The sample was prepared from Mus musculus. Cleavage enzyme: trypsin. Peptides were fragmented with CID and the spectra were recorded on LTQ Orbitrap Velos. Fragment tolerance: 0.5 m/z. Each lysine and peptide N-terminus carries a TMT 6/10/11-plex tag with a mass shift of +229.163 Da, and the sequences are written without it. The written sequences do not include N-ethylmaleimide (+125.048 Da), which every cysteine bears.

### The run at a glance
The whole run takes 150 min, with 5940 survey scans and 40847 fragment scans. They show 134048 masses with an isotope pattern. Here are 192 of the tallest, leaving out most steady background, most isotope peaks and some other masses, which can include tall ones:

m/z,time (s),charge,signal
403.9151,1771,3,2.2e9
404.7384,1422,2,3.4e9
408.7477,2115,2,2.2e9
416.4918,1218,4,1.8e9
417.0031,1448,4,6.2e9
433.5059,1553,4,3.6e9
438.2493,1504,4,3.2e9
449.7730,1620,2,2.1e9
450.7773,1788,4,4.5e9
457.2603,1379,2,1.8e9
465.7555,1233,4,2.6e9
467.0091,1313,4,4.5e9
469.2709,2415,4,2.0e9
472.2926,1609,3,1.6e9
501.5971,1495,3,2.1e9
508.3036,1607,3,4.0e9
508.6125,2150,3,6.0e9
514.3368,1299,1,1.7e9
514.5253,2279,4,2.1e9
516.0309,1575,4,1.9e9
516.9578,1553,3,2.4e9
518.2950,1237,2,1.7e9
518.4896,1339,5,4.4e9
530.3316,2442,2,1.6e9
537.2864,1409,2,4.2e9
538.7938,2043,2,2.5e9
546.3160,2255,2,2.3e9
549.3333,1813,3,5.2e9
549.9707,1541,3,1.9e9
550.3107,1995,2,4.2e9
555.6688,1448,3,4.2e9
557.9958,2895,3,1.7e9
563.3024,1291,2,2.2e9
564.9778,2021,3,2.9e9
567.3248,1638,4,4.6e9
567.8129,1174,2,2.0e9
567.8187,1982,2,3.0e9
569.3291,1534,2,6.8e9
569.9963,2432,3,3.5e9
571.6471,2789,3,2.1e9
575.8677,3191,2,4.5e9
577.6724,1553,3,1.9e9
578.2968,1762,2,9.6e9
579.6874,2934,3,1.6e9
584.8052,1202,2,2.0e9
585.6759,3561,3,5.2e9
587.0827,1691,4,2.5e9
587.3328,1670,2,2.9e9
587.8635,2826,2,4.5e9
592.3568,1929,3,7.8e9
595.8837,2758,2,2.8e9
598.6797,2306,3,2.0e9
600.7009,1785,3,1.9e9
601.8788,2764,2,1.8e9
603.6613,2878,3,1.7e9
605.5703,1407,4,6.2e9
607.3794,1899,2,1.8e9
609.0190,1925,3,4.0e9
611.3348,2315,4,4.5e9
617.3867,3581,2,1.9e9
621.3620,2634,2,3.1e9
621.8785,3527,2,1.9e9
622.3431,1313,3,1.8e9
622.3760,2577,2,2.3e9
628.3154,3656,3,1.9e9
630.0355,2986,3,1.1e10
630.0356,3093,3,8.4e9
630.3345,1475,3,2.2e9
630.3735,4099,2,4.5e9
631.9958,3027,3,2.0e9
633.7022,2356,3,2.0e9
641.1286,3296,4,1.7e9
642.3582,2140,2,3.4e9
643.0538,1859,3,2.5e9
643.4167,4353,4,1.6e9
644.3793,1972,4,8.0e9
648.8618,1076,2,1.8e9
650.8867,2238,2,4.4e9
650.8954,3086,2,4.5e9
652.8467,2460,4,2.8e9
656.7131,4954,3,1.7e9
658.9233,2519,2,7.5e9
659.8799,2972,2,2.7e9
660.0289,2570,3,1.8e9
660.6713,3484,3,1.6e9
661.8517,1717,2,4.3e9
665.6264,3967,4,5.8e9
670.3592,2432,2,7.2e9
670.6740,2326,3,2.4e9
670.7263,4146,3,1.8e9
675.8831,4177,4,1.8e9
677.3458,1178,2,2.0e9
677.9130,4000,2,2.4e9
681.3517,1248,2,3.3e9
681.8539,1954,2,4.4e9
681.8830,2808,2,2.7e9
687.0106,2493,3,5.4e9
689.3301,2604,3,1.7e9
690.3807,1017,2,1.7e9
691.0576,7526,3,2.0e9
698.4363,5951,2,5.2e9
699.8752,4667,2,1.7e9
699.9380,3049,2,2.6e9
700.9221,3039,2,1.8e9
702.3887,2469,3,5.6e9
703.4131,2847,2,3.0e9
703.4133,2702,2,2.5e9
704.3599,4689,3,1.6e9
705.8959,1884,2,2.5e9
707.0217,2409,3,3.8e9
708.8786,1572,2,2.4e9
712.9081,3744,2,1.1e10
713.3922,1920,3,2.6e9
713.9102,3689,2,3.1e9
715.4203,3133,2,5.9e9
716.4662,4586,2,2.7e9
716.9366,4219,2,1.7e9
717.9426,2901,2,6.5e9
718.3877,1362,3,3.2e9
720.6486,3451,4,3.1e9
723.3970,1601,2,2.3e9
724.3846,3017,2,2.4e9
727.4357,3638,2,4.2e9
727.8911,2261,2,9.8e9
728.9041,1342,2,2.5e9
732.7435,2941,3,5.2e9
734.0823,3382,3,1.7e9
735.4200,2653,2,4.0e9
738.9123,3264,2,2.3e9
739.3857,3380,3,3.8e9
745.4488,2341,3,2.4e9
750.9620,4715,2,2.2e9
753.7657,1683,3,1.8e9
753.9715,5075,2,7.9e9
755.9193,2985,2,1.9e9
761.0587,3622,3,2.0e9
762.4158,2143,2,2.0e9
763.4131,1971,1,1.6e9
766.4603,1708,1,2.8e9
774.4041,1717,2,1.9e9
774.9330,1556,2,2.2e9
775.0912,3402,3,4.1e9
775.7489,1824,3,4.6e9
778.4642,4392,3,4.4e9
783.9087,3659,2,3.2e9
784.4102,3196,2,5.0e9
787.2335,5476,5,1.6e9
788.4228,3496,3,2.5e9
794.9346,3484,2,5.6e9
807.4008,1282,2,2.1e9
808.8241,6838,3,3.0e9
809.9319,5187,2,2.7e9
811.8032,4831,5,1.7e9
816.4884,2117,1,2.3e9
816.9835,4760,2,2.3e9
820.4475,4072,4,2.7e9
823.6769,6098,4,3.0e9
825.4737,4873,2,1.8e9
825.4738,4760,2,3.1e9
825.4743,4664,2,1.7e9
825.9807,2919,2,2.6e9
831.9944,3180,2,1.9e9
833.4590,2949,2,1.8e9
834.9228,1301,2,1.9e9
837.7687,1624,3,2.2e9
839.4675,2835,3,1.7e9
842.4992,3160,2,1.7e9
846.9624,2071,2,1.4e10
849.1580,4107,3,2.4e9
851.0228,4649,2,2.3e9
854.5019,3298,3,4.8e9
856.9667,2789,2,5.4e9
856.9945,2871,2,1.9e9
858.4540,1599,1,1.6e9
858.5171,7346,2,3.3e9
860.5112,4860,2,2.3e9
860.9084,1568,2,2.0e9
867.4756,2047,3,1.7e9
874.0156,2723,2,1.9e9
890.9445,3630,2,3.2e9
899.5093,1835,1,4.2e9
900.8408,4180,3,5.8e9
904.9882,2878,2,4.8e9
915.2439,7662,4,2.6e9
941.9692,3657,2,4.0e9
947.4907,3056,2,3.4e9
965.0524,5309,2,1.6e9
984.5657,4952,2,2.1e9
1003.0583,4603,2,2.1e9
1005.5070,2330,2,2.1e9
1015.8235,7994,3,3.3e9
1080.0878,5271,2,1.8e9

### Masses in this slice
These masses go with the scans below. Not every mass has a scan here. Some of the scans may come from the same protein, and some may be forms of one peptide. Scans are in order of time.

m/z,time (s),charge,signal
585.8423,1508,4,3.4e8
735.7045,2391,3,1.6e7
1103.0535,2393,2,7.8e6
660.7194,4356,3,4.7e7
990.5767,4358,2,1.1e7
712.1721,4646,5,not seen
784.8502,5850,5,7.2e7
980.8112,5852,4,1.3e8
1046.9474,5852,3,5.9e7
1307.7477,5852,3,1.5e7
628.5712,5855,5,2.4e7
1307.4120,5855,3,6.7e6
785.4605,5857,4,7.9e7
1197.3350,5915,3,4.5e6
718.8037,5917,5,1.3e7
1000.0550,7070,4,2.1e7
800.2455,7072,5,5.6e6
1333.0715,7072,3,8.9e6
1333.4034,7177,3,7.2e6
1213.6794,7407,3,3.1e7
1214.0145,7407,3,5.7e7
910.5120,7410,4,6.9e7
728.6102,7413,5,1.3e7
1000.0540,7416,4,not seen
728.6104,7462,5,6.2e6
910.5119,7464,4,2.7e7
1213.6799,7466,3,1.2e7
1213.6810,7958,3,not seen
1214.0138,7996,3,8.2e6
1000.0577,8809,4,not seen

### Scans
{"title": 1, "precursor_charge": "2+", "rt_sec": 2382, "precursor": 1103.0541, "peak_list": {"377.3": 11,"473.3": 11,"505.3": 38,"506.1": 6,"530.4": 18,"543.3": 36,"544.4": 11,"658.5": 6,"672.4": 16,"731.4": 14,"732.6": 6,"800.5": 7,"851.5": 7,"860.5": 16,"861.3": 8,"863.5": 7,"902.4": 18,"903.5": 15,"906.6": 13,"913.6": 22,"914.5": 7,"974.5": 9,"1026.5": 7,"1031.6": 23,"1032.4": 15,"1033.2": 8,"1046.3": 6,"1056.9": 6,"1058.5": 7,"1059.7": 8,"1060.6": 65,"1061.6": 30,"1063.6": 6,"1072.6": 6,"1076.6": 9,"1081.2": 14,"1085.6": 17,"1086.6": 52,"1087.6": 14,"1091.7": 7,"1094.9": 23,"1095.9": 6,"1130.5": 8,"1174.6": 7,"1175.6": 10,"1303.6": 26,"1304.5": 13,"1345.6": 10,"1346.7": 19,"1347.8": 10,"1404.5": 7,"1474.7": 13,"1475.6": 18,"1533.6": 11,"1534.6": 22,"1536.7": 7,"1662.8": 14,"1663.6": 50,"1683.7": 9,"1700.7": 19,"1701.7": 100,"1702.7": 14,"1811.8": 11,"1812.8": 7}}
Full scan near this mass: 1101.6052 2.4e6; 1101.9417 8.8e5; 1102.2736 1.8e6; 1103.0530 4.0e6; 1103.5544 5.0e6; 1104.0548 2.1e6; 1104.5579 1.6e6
ID: FQPEENTVETEEPLSAR (firm, 99%)
From: GRAM domain-containing protein 4 (Gramd4, Q8CB44)
Annotation: b1 at 377.3, b2 at 505.3, b2+i at 506.1, y5 at 543.3, y5+i at 544.4, y6 at 672.4, b4 at 731.4, b4+i at 732.6, b5 at 860.5, b5+i at 861.3, y8 at 902.4, b6 at 974.5, y9 at 1031.6, b7-NH3 at 1058.5, precursor-NH3²⁺ at 1094.9, y10 at 1130.5, b8 at 1174.6, b9 at 1303.6, b9+i at 1304.5, y12 at 1345.6, b10 at 1404.5, y13 at 1474.7, b11 at 1533.6, b12 at 1662.8, y15-NH3 at 1683.7, y15 at 1700.7, y16-NH3 at 1811.8, y16-NH3+i at 1812.8

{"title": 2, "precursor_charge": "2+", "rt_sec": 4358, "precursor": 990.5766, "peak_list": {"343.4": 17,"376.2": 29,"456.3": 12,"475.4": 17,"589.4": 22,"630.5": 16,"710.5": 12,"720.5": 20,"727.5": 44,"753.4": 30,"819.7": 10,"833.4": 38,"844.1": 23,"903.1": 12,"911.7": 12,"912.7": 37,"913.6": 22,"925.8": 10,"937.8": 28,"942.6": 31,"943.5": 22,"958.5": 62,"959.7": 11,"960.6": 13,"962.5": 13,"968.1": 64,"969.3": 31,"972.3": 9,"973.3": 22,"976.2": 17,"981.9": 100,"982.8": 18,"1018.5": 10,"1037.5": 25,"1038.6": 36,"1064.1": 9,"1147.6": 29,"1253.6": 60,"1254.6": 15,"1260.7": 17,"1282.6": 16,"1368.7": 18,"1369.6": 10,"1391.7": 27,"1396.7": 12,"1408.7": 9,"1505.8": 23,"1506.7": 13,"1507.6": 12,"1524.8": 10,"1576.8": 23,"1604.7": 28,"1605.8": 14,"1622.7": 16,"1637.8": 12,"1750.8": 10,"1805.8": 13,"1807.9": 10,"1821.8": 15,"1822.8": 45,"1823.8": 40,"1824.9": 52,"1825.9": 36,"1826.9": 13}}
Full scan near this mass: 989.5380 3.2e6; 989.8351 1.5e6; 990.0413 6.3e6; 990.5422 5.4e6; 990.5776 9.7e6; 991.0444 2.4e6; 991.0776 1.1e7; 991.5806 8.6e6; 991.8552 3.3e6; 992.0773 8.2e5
ID: LLRDYQELMNVK (firm, 99%)
From: Keratin, type II cytoskeletal 2 epidermal (KRT2, P35908, Homo sapiens) (or a close relative), a common contaminant
Annotation: y1 at 376.2, b2 at 456.3, y2 at 475.4, y3 at 589.4, b4-NH3 at 710.5, y4 at 720.5, b4 at 727.5, b10²⁺ at 753.4, y11²⁺ at 819.7, y5 at 833.4, y6 at 962.5, precursor-H2O²⁺ at 981.9, b6 at 1018.5, b7 at 1147.6, y8 at 1253.6, y8+i at 1254.6, b8 at 1260.7, y9 at 1368.7, y9+i at 1369.6, b9 at 1391.7, b10 at 1505.8, b10+i at 1506.7, y10 at 1524.8, a11 at 1576.8, b11 at 1604.7, b11+i at 1605.8, y11 at 1637.8

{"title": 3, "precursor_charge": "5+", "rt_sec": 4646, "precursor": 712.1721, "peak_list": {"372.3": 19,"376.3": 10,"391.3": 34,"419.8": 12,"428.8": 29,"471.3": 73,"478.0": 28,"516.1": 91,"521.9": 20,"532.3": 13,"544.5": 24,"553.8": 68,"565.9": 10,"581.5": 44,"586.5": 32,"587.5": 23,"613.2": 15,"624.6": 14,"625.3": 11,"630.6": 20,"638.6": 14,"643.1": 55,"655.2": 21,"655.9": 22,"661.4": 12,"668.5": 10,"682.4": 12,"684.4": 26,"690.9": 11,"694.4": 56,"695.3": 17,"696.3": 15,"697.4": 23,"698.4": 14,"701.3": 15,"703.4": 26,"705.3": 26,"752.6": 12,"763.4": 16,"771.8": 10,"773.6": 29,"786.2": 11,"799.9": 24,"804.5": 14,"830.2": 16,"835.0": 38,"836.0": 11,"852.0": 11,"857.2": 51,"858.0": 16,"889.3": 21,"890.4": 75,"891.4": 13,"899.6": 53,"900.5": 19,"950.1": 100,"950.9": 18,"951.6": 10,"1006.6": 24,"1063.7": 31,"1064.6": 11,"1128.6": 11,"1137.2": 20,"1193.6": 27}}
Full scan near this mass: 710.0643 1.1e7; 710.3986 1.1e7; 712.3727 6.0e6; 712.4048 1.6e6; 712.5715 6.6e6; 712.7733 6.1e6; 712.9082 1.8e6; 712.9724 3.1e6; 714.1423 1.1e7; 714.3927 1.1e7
ID: KGNFHEIFNLTENERPLAVCENGWR (firm, 99%)
From: GRAM domain-containing protein 4 (Gramd4, Q8CB44)
Annotation: b5²⁺ at 521.9, y4 at 532.3, b6²⁺ at 586.5, b7²⁺ at 643.1, y5 at 661.4, b9²⁺ at 773.6, b10²⁺ at 830.2, y13²⁺ at 835.0, b18³⁺ at 857.2, y6 at 889.3, b19³⁺ or y14-H2O²⁺ at 890.4, y14²⁺ at 899.6, y15²⁺ at 950.1, y16²⁺ at 1006.6, y17²⁺ at 1063.7, y18²⁺ at 1137.2, y19²⁺ or b16²⁺ at 1193.6

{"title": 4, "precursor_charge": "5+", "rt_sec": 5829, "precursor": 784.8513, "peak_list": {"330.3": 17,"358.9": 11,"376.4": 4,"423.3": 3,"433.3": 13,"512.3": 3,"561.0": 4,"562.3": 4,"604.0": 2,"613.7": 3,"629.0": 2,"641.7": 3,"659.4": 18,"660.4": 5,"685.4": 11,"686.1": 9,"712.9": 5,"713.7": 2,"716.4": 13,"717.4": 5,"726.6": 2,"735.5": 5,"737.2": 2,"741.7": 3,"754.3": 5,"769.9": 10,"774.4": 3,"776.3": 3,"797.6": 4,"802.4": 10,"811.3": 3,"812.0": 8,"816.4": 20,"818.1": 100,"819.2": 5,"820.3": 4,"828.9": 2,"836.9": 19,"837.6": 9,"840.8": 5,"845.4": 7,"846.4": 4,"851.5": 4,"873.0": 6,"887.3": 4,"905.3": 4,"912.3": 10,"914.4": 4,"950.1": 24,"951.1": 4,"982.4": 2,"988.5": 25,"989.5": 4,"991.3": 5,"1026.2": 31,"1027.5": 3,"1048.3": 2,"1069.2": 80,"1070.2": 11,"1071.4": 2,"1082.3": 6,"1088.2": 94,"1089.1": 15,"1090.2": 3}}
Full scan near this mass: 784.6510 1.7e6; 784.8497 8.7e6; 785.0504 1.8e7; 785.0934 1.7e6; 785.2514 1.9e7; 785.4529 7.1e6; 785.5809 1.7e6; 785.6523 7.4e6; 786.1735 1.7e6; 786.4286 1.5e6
ID: VKGDVDLALPNVEGDLKGPEIDIEGPEGK (firm, 99%)
From: AHNAK nucleoprotein (Ahnak, E9Q616)
Annotation: y4²⁺ at 330.3, y5²⁺ at 358.9, y1 at 376.4, y2 at 433.3, y3 at 562.3, y4 at 659.4, y4+i at 660.4, b9²⁺ at 685.4, y5 at 716.4, y5+i at 717.4, b17³⁺ at 818.1, b18³⁺ at 836.9, y6 at 845.4, y6+i at 846.4, b20³⁺ at 912.3, b21³⁺ or y23³⁺ at 950.1, b22³⁺ or y24³⁺ at 988.5, b23³⁺ at 1026.2, b24³⁺ at 1069.2, b25³⁺ at 1088.2

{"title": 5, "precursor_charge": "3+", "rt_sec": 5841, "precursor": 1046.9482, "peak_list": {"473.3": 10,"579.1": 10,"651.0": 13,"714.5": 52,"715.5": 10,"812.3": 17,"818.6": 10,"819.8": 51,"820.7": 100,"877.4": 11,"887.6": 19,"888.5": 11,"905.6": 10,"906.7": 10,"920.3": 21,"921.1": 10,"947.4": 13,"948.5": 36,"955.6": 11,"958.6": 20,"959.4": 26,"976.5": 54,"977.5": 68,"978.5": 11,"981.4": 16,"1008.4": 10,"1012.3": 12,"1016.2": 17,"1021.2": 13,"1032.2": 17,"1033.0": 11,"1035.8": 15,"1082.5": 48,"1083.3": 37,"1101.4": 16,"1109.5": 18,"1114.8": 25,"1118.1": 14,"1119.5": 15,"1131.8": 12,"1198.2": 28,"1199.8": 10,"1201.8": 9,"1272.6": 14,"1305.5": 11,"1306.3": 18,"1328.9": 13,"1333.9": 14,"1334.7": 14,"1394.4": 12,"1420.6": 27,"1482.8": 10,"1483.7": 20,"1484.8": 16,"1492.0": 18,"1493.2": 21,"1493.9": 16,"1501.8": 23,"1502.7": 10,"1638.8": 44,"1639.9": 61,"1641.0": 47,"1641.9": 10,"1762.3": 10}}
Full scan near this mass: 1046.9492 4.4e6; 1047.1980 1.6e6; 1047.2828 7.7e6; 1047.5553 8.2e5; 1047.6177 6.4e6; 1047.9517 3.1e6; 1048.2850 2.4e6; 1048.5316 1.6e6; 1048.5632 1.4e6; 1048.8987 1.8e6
ID: APSFSVSAPQVSIPDVNVNLKGPK (good, 90%)
From: AHNAK nucleoprotein (Ahnak, E9Q616)
Annotation: y2 at 473.3, b6 at 818.6, y4 at 887.6, y4+i at 888.5, b7 at 905.6, b16²⁺ at 906.7, y13²⁺ at 920.3, b8-H2O at 958.6, b8 at 976.5, y16²⁺ at 1082.5, y6 at 1114.8, b10 or y19-H2O²⁺ at 1201.8, b21²⁺ at 1305.5, b22²⁺ at 1333.9, b13-H2O at 1482.8, y11 at 1638.8

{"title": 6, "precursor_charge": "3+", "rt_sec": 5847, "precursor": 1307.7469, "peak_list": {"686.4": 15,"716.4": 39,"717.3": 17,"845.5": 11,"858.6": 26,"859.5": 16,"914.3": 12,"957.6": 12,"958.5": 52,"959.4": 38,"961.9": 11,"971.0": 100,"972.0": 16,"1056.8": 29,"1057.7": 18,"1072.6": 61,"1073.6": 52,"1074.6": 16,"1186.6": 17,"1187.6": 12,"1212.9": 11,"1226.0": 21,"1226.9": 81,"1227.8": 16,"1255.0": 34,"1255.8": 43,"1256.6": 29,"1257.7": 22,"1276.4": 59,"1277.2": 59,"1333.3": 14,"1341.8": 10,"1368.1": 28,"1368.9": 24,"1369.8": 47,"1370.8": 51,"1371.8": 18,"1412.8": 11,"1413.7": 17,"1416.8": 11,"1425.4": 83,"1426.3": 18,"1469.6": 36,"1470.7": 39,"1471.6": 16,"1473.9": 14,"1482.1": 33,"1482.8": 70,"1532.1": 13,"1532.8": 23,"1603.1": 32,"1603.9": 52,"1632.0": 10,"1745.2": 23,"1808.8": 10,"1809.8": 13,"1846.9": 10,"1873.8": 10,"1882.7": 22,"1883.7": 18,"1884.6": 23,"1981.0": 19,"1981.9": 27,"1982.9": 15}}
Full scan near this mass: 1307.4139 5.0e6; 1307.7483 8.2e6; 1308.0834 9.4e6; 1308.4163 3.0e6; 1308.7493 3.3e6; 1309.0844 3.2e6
ID: VKGDVDLALPN[Deamidated]VEGDLKGPEIDIEGPEGK (tentative, 40%); VKGDVDLALPNVEGDLKGPEIDIEGPEGK picked at isotope +1 (speculative, 10%); other (tentative, 50%)
Either deamidation, or the instrument picked a heavier isotope.
From: AHNAK nucleoprotein (Ahnak, E9Q616), if the peptide is right
Annotation for the first candidate: b2 at 686.4, y5 at 716.4, y5+i at 717.3, y6 or y20-H2O³⁺ at 845.5, b4 at 858.6, b4+i at 859.5, y13²⁺ at 914.3, b5 at 957.6, y7 at 958.5, y7+i at 959.4, y14²⁺ at 971.0, y16²⁺ at 1056.8, b6 at 1072.6, y9 at 1186.6, y9+i at 1187.6, b17²⁺ at 1226.9, b18²⁺ at 1255.0, y20²⁺ at 1276.4, y21²⁺ at 1333.3, a9 at 1341.8, b20²⁺ at 1368.1, y22²⁺ at 1368.9, b9 at 1369.8, y11 at 1412.8, y23²⁺ at 1425.4, y12 at 1469.6, y12+i at 1470.7, b22²⁺ at 1482.1, y24²⁺ at 1482.8, y25²⁺ at 1532.8, b24²⁺ at 1603.9, b25²⁺ at 1632.0, b27²⁺ at 1745.2, b13 or y13-NH3 at 1809.8, b15 at 1981.9, b15+i at 1982.9

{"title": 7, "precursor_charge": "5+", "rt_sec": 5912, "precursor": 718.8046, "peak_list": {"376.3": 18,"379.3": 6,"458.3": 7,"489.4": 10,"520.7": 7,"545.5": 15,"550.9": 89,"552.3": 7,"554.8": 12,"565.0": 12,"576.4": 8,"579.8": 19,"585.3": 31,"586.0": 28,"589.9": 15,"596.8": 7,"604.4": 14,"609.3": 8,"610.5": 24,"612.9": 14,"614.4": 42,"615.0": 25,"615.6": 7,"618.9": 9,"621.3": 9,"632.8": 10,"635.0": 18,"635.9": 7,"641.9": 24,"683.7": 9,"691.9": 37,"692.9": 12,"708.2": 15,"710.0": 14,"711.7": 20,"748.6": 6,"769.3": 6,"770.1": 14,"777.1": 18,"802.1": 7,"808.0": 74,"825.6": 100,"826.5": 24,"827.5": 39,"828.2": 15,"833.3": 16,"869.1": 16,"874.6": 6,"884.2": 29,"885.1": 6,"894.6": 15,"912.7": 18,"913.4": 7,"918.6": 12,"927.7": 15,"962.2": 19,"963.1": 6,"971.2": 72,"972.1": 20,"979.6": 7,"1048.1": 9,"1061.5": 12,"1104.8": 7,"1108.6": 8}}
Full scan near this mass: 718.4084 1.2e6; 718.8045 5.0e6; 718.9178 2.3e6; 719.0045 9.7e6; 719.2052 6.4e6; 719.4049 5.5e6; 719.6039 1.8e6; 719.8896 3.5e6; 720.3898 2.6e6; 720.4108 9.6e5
ID: LEGEIKVPDVDISSPGINVEAPDIHMK (firm, 99%)
From: AHNAK nucleoprotein (Ahnak, E9Q616)
Annotation: y1 at 376.3, y4²⁺ at 379.3, y7²⁺ at 520.7, y13³⁺ at 550.9, b6²⁺ at 565.0, y14³⁺ at 579.8, y8²⁺ at 585.3, b7²⁺ at 614.4, y9²⁺ at 635.0, y10²⁺ at 691.9, y11²⁺ at 748.6, b10²⁺ at 770.1, y12²⁺ at 777.1, y13²⁺ at 825.6, b11²⁺ at 827.5, y14²⁺ at 869.1, b12²⁺ at 884.2, y15²⁺ at 912.7, b13-H2O²⁺ at 918.6, b13²⁺ at 927.7, b14-H2O²⁺ at 962.2, b14²⁺ at 971.2, b16²⁺ at 1048.1, b17²⁺ at 1104.8

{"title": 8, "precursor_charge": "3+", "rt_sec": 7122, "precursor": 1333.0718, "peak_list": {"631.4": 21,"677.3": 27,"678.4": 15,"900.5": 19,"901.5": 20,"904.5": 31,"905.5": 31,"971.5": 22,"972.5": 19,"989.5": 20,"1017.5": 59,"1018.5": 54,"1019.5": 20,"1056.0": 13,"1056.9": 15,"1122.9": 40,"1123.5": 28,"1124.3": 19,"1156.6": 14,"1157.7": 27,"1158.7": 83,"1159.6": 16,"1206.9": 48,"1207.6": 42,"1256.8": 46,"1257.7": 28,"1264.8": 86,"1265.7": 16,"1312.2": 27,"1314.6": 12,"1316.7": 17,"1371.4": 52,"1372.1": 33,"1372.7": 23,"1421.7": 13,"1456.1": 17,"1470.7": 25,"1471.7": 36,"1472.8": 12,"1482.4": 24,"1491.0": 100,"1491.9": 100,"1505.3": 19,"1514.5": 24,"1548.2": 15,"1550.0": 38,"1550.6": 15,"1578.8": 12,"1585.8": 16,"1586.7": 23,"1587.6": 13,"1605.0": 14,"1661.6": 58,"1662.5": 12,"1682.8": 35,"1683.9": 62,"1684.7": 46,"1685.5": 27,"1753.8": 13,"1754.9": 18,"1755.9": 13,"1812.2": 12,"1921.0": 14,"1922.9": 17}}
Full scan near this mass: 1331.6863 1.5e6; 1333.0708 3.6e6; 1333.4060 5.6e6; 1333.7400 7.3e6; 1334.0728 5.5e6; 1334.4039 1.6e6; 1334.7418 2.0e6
ID: QGFDLNIPGGEIDTSLKAPDVDVSVAGPDAALK (firm, 99%)
From: AHNAK nucleoprotein (Ahnak, E9Q616)
Annotation: y4 at 631.4, b4 at 677.3, b4+i at 678.4, y7 at 900.5, b6 at 904.5, y8 at 971.5, a7 at 989.5, b7 at 1017.5, y17²⁺ at 1056.0, b17²⁺ at 1122.9, y19²⁺ at 1156.6, y10 at 1157.7, y20²⁺ or b19²⁺ at 1206.9, y11 at 1256.8, y11+i at 1257.7, b22²⁺ at 1371.4, b12 or y13 at 1470.7, y26²⁺ at 1491.0, b13 or y14 at 1585.8, y15 at 1682.8, b29²⁺ at 1683.9, y16 at 1753.8, b31²⁺ at 1754.9

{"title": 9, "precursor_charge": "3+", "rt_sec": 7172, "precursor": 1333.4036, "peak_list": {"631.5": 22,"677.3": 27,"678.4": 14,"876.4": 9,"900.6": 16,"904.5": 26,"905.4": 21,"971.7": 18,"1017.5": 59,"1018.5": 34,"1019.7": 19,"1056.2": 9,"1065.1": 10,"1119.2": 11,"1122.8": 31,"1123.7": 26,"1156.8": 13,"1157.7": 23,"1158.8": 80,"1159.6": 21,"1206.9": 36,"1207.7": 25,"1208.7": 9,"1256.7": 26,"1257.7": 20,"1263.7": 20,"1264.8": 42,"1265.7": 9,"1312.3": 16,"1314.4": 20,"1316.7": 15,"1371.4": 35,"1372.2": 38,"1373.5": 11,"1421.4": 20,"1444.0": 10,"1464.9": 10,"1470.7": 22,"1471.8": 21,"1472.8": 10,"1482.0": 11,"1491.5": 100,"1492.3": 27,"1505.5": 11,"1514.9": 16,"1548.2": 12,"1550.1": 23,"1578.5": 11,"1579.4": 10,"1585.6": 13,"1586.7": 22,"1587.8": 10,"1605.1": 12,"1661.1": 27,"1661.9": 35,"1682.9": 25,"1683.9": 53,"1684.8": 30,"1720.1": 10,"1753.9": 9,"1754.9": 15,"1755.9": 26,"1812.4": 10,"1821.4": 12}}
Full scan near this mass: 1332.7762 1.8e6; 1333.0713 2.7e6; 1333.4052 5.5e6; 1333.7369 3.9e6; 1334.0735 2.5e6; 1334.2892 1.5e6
ID: QGFDLN[Deamidated]IPGGEIDTSLKAPDVDVSVAGPDAALK (tentative, 45%); Q[Deamidated]GFDLNIPGGEIDTSLKAPDVDVSVAGPDAALK (speculative, 15%); other (tentative, 40%)
The site of the modification is ambiguous.
From: AHNAK nucleoprotein (Ahnak, E9Q616), if the peptide is right
Annotation for the first candidate: y4 at 631.5, b4 at 677.3, b4+i at 678.4, y7 at 900.6, y8 at 971.7, y17²⁺ at 1056.2, b17²⁺ at 1122.8, y10 at 1157.7, b18²⁺ at 1158.8, y20²⁺ at 1206.9, y11 at 1256.7, y11+i at 1257.7, b21²⁺ at 1314.4, b22²⁺ or y12 at 1371.4, b23²⁺ at 1421.4, b24²⁺ at 1464.9, y13 at 1470.7, y26-H2O²⁺ at 1482.0, b25-H2O²⁺ at 1505.5, b26²⁺ at 1550.1, b27²⁺ at 1578.5, y14 at 1585.6, b13 at 1586.7, b13+i at 1587.8, y28²⁺ at 1605.1, y15 at 1682.9, b30²⁺ at 1720.1, y16 at 1753.9, b31²⁺ at 1755.9, y32²⁺ at 1821.4

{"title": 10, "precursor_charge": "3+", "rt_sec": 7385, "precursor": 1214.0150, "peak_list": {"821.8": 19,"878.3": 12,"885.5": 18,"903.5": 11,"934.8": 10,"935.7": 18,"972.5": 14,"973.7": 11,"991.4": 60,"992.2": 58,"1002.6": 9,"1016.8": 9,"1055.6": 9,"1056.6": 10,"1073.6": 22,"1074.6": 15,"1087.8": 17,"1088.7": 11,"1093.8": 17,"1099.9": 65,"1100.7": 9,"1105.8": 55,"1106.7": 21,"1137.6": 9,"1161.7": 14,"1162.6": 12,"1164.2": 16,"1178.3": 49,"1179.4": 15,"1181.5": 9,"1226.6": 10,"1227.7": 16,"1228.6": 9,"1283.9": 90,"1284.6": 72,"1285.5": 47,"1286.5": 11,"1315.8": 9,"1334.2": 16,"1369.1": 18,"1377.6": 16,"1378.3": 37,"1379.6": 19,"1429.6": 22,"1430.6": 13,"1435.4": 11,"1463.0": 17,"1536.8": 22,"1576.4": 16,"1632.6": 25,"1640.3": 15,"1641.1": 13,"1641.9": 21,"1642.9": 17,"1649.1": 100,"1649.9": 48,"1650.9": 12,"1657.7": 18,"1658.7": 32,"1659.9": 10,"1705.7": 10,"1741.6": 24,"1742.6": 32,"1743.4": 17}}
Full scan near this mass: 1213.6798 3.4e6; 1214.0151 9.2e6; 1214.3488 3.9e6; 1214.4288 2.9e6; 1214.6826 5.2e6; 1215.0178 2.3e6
ID: LPQFGISTPGSDLDINIKGPQVCGELK picked at isotope +1 (good, 95%)
From: AHNAK nucleoprotein (Ahnak, E9Q616)
Annotation: b6 at 885.5, y5 at 903.5, b7 at 972.5, b7+i at 973.7, y13²⁺ at 991.4, y6 at 1002.6, b8-NH3 at 1056.6, b8 at 1073.6, b8+i at 1074.6, y26³⁺ at 1099.9, y15²⁺ at 1105.8, b18²⁺ at 1178.3, b10 or y8 at 1227.7, y19²⁺ at 1283.9, y9 at 1284.6, y9+i at 1285.5, y20²⁺ at 1334.2, b12 at 1429.6, b12+i at 1430.6, y23²⁺ at 1463.0, y24²⁺ at 1536.8, b26²⁺ at 1632.6, y10 at 1641.9, y10+i at 1642.9, y26²⁺ at 1649.1

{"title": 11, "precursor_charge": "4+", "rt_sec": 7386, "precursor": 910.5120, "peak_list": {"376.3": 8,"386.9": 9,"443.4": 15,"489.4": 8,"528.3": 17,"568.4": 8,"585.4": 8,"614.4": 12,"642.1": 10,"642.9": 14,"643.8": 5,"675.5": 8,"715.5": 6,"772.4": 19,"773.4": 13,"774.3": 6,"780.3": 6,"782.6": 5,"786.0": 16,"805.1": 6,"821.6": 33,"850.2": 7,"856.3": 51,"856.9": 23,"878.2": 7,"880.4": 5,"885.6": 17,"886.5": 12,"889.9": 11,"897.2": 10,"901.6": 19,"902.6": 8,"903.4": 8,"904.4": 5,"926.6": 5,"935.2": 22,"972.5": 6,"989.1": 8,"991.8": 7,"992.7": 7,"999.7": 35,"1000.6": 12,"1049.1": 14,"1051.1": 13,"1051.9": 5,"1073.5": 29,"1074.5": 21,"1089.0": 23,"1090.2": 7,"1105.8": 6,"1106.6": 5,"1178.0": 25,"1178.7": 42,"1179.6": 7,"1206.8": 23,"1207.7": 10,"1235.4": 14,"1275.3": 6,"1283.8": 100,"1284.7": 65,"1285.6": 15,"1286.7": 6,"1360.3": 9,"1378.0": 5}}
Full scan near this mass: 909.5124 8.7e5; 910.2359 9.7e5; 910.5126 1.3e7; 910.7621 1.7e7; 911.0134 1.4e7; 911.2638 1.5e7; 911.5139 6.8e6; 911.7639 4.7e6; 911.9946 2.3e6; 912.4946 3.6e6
ID: LPQFGISTPGSDLDINIKGPQVCGELK (firm, 99%)
From: AHNAK nucleoprotein (Ahnak, E9Q616)
Annotation: y1 at 376.3, b5²⁺ at 386.9, b6²⁺ or y5-H2O²⁺ at 443.4, y2 at 489.4, b3 at 568.4, y8²⁺ or b10²⁺ at 614.4, y9²⁺ at 642.9, y4 at 675.5, b4 at 715.5, b5 at 772.4, y10²⁺ at 821.6, y19³⁺ at 856.3, y11²⁺ at 878.2, b6 at 885.6, b6+i at 886.5, y20³⁺ at 889.9, y12²⁺ at 935.2, b7 at 972.5, y13²⁺ at 991.8, b17²⁺ at 999.7, y14²⁺ at 1049.1, b8 at 1073.5, b8+i at 1074.5, y15²⁺ at 1105.8, b18²⁺ at 1178.0, y17²⁺ or b19²⁺ at 1206.8, y18²⁺ at 1235.4, y19²⁺ at 1283.8, b22-NH3²⁺ or b22-H2O²⁺ at 1360.3, y21²⁺ at 1378.0

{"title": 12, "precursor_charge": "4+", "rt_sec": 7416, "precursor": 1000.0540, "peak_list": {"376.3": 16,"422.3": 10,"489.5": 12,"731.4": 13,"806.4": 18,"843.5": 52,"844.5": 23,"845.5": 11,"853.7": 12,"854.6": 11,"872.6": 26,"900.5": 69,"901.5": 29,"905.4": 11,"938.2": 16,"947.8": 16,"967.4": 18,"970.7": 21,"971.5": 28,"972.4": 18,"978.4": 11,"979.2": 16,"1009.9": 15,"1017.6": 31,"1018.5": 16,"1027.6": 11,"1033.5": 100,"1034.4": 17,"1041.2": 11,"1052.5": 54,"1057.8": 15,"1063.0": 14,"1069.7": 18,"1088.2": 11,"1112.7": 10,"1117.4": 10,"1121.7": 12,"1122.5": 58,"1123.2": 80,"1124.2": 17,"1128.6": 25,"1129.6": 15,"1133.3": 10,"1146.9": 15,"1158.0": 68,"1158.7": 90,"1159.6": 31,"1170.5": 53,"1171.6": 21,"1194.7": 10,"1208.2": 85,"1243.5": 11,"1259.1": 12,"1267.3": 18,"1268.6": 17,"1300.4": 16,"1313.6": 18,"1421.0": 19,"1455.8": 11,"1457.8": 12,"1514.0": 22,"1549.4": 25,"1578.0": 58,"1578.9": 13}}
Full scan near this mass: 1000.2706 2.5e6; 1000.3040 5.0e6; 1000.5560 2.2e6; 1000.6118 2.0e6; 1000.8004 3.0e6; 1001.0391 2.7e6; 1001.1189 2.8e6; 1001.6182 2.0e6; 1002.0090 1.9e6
The same neutral mass as scan 8, in a different charge state, but 5 min later. Recurring here: that scan's b7, b17²⁺, y7 and y8.
ID: QGFDLNIPGGEIDTSLKAPDVDVSVAGPDAALK (good, 90%)
From: AHNAK nucleoprotein (Ahnak, E9Q616)
Annotation: y1 at 376.3, y6²⁺ at 422.3, y2 at 489.5, y6 at 843.5, y6+i at 844.5, y7 at 900.5, y7+i at 901.5, y8 at 971.5, y8+i at 972.4, b7 at 1017.6, b7+i at 1018.5, y18²⁺ at 1112.7, b17²⁺ at 1122.5, b18²⁺ at 1158.0, b21²⁺ at 1313.6, b23²⁺ at 1421.0, b24-NH3²⁺ or b24-H2O²⁺ at 1455.8, b25²⁺ at 1514.0, b26²⁺ at 1549.4, b27²⁺ at 1578.0

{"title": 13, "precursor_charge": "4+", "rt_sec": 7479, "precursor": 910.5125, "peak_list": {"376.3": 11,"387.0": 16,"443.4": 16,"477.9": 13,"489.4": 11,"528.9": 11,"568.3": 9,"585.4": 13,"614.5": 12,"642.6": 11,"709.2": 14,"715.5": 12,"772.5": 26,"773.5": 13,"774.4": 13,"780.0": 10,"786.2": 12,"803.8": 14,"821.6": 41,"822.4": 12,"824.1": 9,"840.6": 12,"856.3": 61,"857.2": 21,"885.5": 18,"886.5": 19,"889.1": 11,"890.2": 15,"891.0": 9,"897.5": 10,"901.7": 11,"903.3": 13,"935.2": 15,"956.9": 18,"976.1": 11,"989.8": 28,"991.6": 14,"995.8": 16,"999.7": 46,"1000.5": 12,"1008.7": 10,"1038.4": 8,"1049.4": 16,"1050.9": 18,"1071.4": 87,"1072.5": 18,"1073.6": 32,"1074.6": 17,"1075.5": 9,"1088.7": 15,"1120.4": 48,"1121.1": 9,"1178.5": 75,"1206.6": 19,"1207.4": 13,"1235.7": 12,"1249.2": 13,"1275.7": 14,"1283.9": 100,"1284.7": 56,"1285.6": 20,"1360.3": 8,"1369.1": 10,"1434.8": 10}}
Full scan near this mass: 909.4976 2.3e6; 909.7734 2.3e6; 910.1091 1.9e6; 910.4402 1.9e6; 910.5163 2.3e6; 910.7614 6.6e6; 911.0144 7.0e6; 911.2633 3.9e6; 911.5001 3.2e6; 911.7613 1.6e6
The same precursor as scan 11, but 2 min later. Shared peaks include that scan's y2, y10²⁺, y12²⁺, y13²⁺, y14²⁺, y19²⁺, y19³⁺ and y20³⁺.
ID: LPQFGISTPGSDLDINIKGPQVCGELK (firm, 99%)
From: AHNAK nucleoprotein (Ahnak, E9Q616)
Annotation: y1 at 376.3, y2 at 489.4, b3 at 568.3, y8²⁺ or b10²⁺ at 614.5, b4 at 715.5, b5 at 772.5, b5+i at 773.5, y10²⁺ at 821.6, y18³⁺ at 824.1, y19³⁺ at 856.3, b6 at 885.5, y20³⁺ at 890.2, y12²⁺ at 935.2, y22³⁺ at 956.9, y13²⁺ at 991.6, b17²⁺ at 999.7, y14²⁺ at 1049.4, b8 at 1073.6, b8+i at 1074.6, b18²⁺ at 1178.5, y17²⁺ or b19²⁺ at 1206.6, y19²⁺ at 1283.9

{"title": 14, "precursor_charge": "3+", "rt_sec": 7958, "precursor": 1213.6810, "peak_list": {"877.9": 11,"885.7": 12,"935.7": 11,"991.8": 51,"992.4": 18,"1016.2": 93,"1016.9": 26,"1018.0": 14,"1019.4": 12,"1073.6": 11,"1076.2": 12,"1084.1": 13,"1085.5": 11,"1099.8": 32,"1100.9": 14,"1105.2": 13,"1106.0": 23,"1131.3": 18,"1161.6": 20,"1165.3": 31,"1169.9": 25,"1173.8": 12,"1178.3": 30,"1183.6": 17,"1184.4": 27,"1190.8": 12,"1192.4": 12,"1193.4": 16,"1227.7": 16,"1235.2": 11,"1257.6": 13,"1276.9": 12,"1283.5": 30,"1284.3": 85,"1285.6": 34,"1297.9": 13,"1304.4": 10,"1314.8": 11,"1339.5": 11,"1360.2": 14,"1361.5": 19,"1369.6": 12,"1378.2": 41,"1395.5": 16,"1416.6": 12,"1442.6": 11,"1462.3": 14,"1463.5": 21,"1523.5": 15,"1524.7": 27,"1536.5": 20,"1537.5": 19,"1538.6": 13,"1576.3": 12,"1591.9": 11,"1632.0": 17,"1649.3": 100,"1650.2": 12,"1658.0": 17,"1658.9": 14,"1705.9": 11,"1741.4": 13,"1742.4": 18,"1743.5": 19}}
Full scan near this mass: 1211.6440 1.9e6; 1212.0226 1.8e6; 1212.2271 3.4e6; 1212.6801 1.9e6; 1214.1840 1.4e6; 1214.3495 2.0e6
The same neutral mass as scan 13, at another charge, but 8 min later. The peaks in common include that scan's b8, b18²⁺, y13²⁺ and y19²⁺.
ID: LPQFGISTPGSDLDINIKGPQVCGELK (firm, 99%)
From: AHNAK nucleoprotein (Ahnak, E9Q616)
Annotation: y13²⁺ at 991.8, b8 at 1073.6, y26³⁺ at 1099.8, y15²⁺ at 1106.0, b18²⁺ at 1178.3, y8 or b10 at 1227.7, y18²⁺ at 1235.2, y19²⁺ at 1283.5, b11 at 1314.8, y21²⁺ at 1378.2, y24²⁺ at 1536.5, y26²⁺ at 1649.3, b14 at 1658.0, b14+i at 1658.9

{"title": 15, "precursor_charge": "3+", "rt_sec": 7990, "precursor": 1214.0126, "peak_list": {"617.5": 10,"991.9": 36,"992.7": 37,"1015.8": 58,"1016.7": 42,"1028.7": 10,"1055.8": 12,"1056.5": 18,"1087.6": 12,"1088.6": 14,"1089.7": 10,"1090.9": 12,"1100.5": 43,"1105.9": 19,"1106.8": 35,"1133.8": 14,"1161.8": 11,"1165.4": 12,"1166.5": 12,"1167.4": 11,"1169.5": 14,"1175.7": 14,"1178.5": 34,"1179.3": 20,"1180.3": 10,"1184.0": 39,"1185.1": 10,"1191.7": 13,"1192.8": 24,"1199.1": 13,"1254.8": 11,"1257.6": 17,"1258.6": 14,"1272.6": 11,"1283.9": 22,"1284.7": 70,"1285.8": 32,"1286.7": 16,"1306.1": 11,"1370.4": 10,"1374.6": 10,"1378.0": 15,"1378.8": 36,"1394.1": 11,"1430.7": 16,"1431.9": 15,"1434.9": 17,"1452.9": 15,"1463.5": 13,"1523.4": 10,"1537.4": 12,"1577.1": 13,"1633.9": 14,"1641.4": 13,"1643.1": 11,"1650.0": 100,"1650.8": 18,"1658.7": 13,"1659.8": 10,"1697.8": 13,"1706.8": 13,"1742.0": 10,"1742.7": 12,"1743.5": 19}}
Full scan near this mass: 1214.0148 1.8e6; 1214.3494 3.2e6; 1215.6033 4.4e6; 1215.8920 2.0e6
ID: no peptide assigned

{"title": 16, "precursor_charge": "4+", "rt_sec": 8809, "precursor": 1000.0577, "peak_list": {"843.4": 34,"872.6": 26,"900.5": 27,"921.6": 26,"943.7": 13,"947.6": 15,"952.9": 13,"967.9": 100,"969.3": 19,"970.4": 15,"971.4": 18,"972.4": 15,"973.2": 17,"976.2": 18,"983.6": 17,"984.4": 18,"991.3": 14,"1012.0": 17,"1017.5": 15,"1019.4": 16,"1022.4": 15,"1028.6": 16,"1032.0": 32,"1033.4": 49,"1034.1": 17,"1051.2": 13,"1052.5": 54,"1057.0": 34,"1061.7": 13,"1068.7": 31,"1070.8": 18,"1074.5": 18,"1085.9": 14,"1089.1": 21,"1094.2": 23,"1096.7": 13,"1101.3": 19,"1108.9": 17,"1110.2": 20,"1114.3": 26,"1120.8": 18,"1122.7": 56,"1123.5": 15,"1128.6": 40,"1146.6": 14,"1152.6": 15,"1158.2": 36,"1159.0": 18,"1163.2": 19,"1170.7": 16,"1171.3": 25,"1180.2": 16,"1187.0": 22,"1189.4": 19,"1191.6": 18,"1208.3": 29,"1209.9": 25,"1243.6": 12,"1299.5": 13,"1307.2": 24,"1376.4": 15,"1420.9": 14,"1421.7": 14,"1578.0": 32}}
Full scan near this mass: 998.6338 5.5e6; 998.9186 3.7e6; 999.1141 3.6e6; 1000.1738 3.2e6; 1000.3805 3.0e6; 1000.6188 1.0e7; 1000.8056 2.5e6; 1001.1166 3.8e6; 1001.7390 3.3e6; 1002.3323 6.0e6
The same neutral mass as scan 8, in a different charge state, but 28 min later. The peaks in common include that scan's b7, b17²⁺, y7 and y8.
ID: QGFDLNIPGGEIDTSLKAPDVDVSVAGPDAALK (good, 90%)
From: AHNAK nucleoprotein (Ahnak, E9Q616)
Annotation: y6 at 843.4, y7 at 900.5, y8 at 971.4, b7 at 1017.5, y27³⁺ at 1032.0, b8 at 1114.3, b17²⁺ at 1122.7, b18²⁺ at 1158.2, b9 at 1171.3, b23²⁺ at 1420.9, b27²⁺ at 1578.0

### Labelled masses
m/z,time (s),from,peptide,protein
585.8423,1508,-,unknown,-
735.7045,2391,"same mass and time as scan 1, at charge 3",FQPEENTVETEEPLSAR,Gramd4
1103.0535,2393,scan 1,FQPEENTVETEEPLSAR,Gramd4
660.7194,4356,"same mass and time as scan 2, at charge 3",LLRDYQELMNVK,"KRT2 of Homo sapiens (or a close relative), a contaminant"
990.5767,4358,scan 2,LLRDYQELMNVK,"KRT2 of Homo sapiens (or a close relative), a contaminant"
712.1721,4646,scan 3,KGNFHEIFNLTENERPLAVCENGWR,Gramd4
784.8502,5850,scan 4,VKGDVDLALPNVEGDLKGPEIDIEGPEGK,Ahnak
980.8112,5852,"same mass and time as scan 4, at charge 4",VKGDVDLALPNVEGDLKGPEIDIEGPEGK,Ahnak
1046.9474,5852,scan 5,APSFSVSAPQVSIPDVNVNLKGPK,Ahnak
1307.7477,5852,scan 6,VKGDVDLALPN[Deamidated]VEGDLKGPEIDIEGPEGK (only a guess),"Ahnak, if the peptide is right"
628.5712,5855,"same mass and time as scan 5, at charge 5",APSFSVSAPQVSIPDVNVNLKGPK,Ahnak
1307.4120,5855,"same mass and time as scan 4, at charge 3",VKGDVDLALPNVEGDLKGPEIDIEGPEGK,Ahnak
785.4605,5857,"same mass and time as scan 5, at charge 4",APSFSVSAPQVSIPDVNVNLKGPK,Ahnak
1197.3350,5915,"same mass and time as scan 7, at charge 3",LEGEIKVPDVDISSPGINVEAPDIHMK,Ahnak
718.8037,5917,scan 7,LEGEIKVPDVDISSPGINVEAPDIHMK,Ahnak
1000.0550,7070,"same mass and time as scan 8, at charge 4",QGFDLNIPGGEIDTSLKAPDVDVSVAGPDAALK,Ahnak
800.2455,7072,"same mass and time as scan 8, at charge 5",QGFDLNIPGGEIDTSLKAPDVDVSVAGPDAALK,Ahnak
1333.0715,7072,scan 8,QGFDLNIPGGEIDTSLKAPDVDVSVAGPDAALK,Ahnak
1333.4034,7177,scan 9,QGFDLN[Deamidated]IPGGEIDTSLKAPDVDVSVAGPDAALK (only a guess),"Ahnak, if the peptide is right"
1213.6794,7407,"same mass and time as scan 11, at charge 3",LPQFGISTPGSDLDINIKGPQVCGELK,Ahnak
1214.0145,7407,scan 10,LPQFGISTPGSDLDINIKGPQVCGELK picked at isotope +1,Ahnak
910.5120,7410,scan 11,LPQFGISTPGSDLDINIKGPQVCGELK,Ahnak
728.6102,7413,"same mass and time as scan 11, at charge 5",LPQFGISTPGSDLDINIKGPQVCGELK,Ahnak
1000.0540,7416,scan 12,QGFDLNIPGGEIDTSLKAPDVDVSVAGPDAALK,Ahnak
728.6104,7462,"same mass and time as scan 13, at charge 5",LPQFGISTPGSDLDINIKGPQVCGELK,Ahnak
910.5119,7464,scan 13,LPQFGISTPGSDLDINIKGPQVCGELK,Ahnak
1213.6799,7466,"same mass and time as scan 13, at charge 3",LPQFGISTPGSDLDINIKGPQVCGELK,Ahnak
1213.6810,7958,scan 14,LPQFGISTPGSDLDINIKGPQVCGELK,Ahnak
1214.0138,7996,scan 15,unknown,-
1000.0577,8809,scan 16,QGFDLNIPGGEIDTSLKAPDVDVSVAGPDAALK,Ahnak

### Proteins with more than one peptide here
- Scans 1 and 3: 2 peptides of GRAM domain-containing protein 4 (Gramd4, Q8CB44). These scans cover residues 238-254 and 499-523 of its 633 residues.
- Scans 4, 5, 7, 8, 10, 11, 12, 13, 14 and 16: 5 peptides of AHNAK nucleoprotein (Ahnak, E9Q616). These scans cover residues 4251-4279, 4820-4852, 4893-4919, 4964-4987 and 5188-5214 of its 5656 residues. Scans 6 and 9 may belong here too.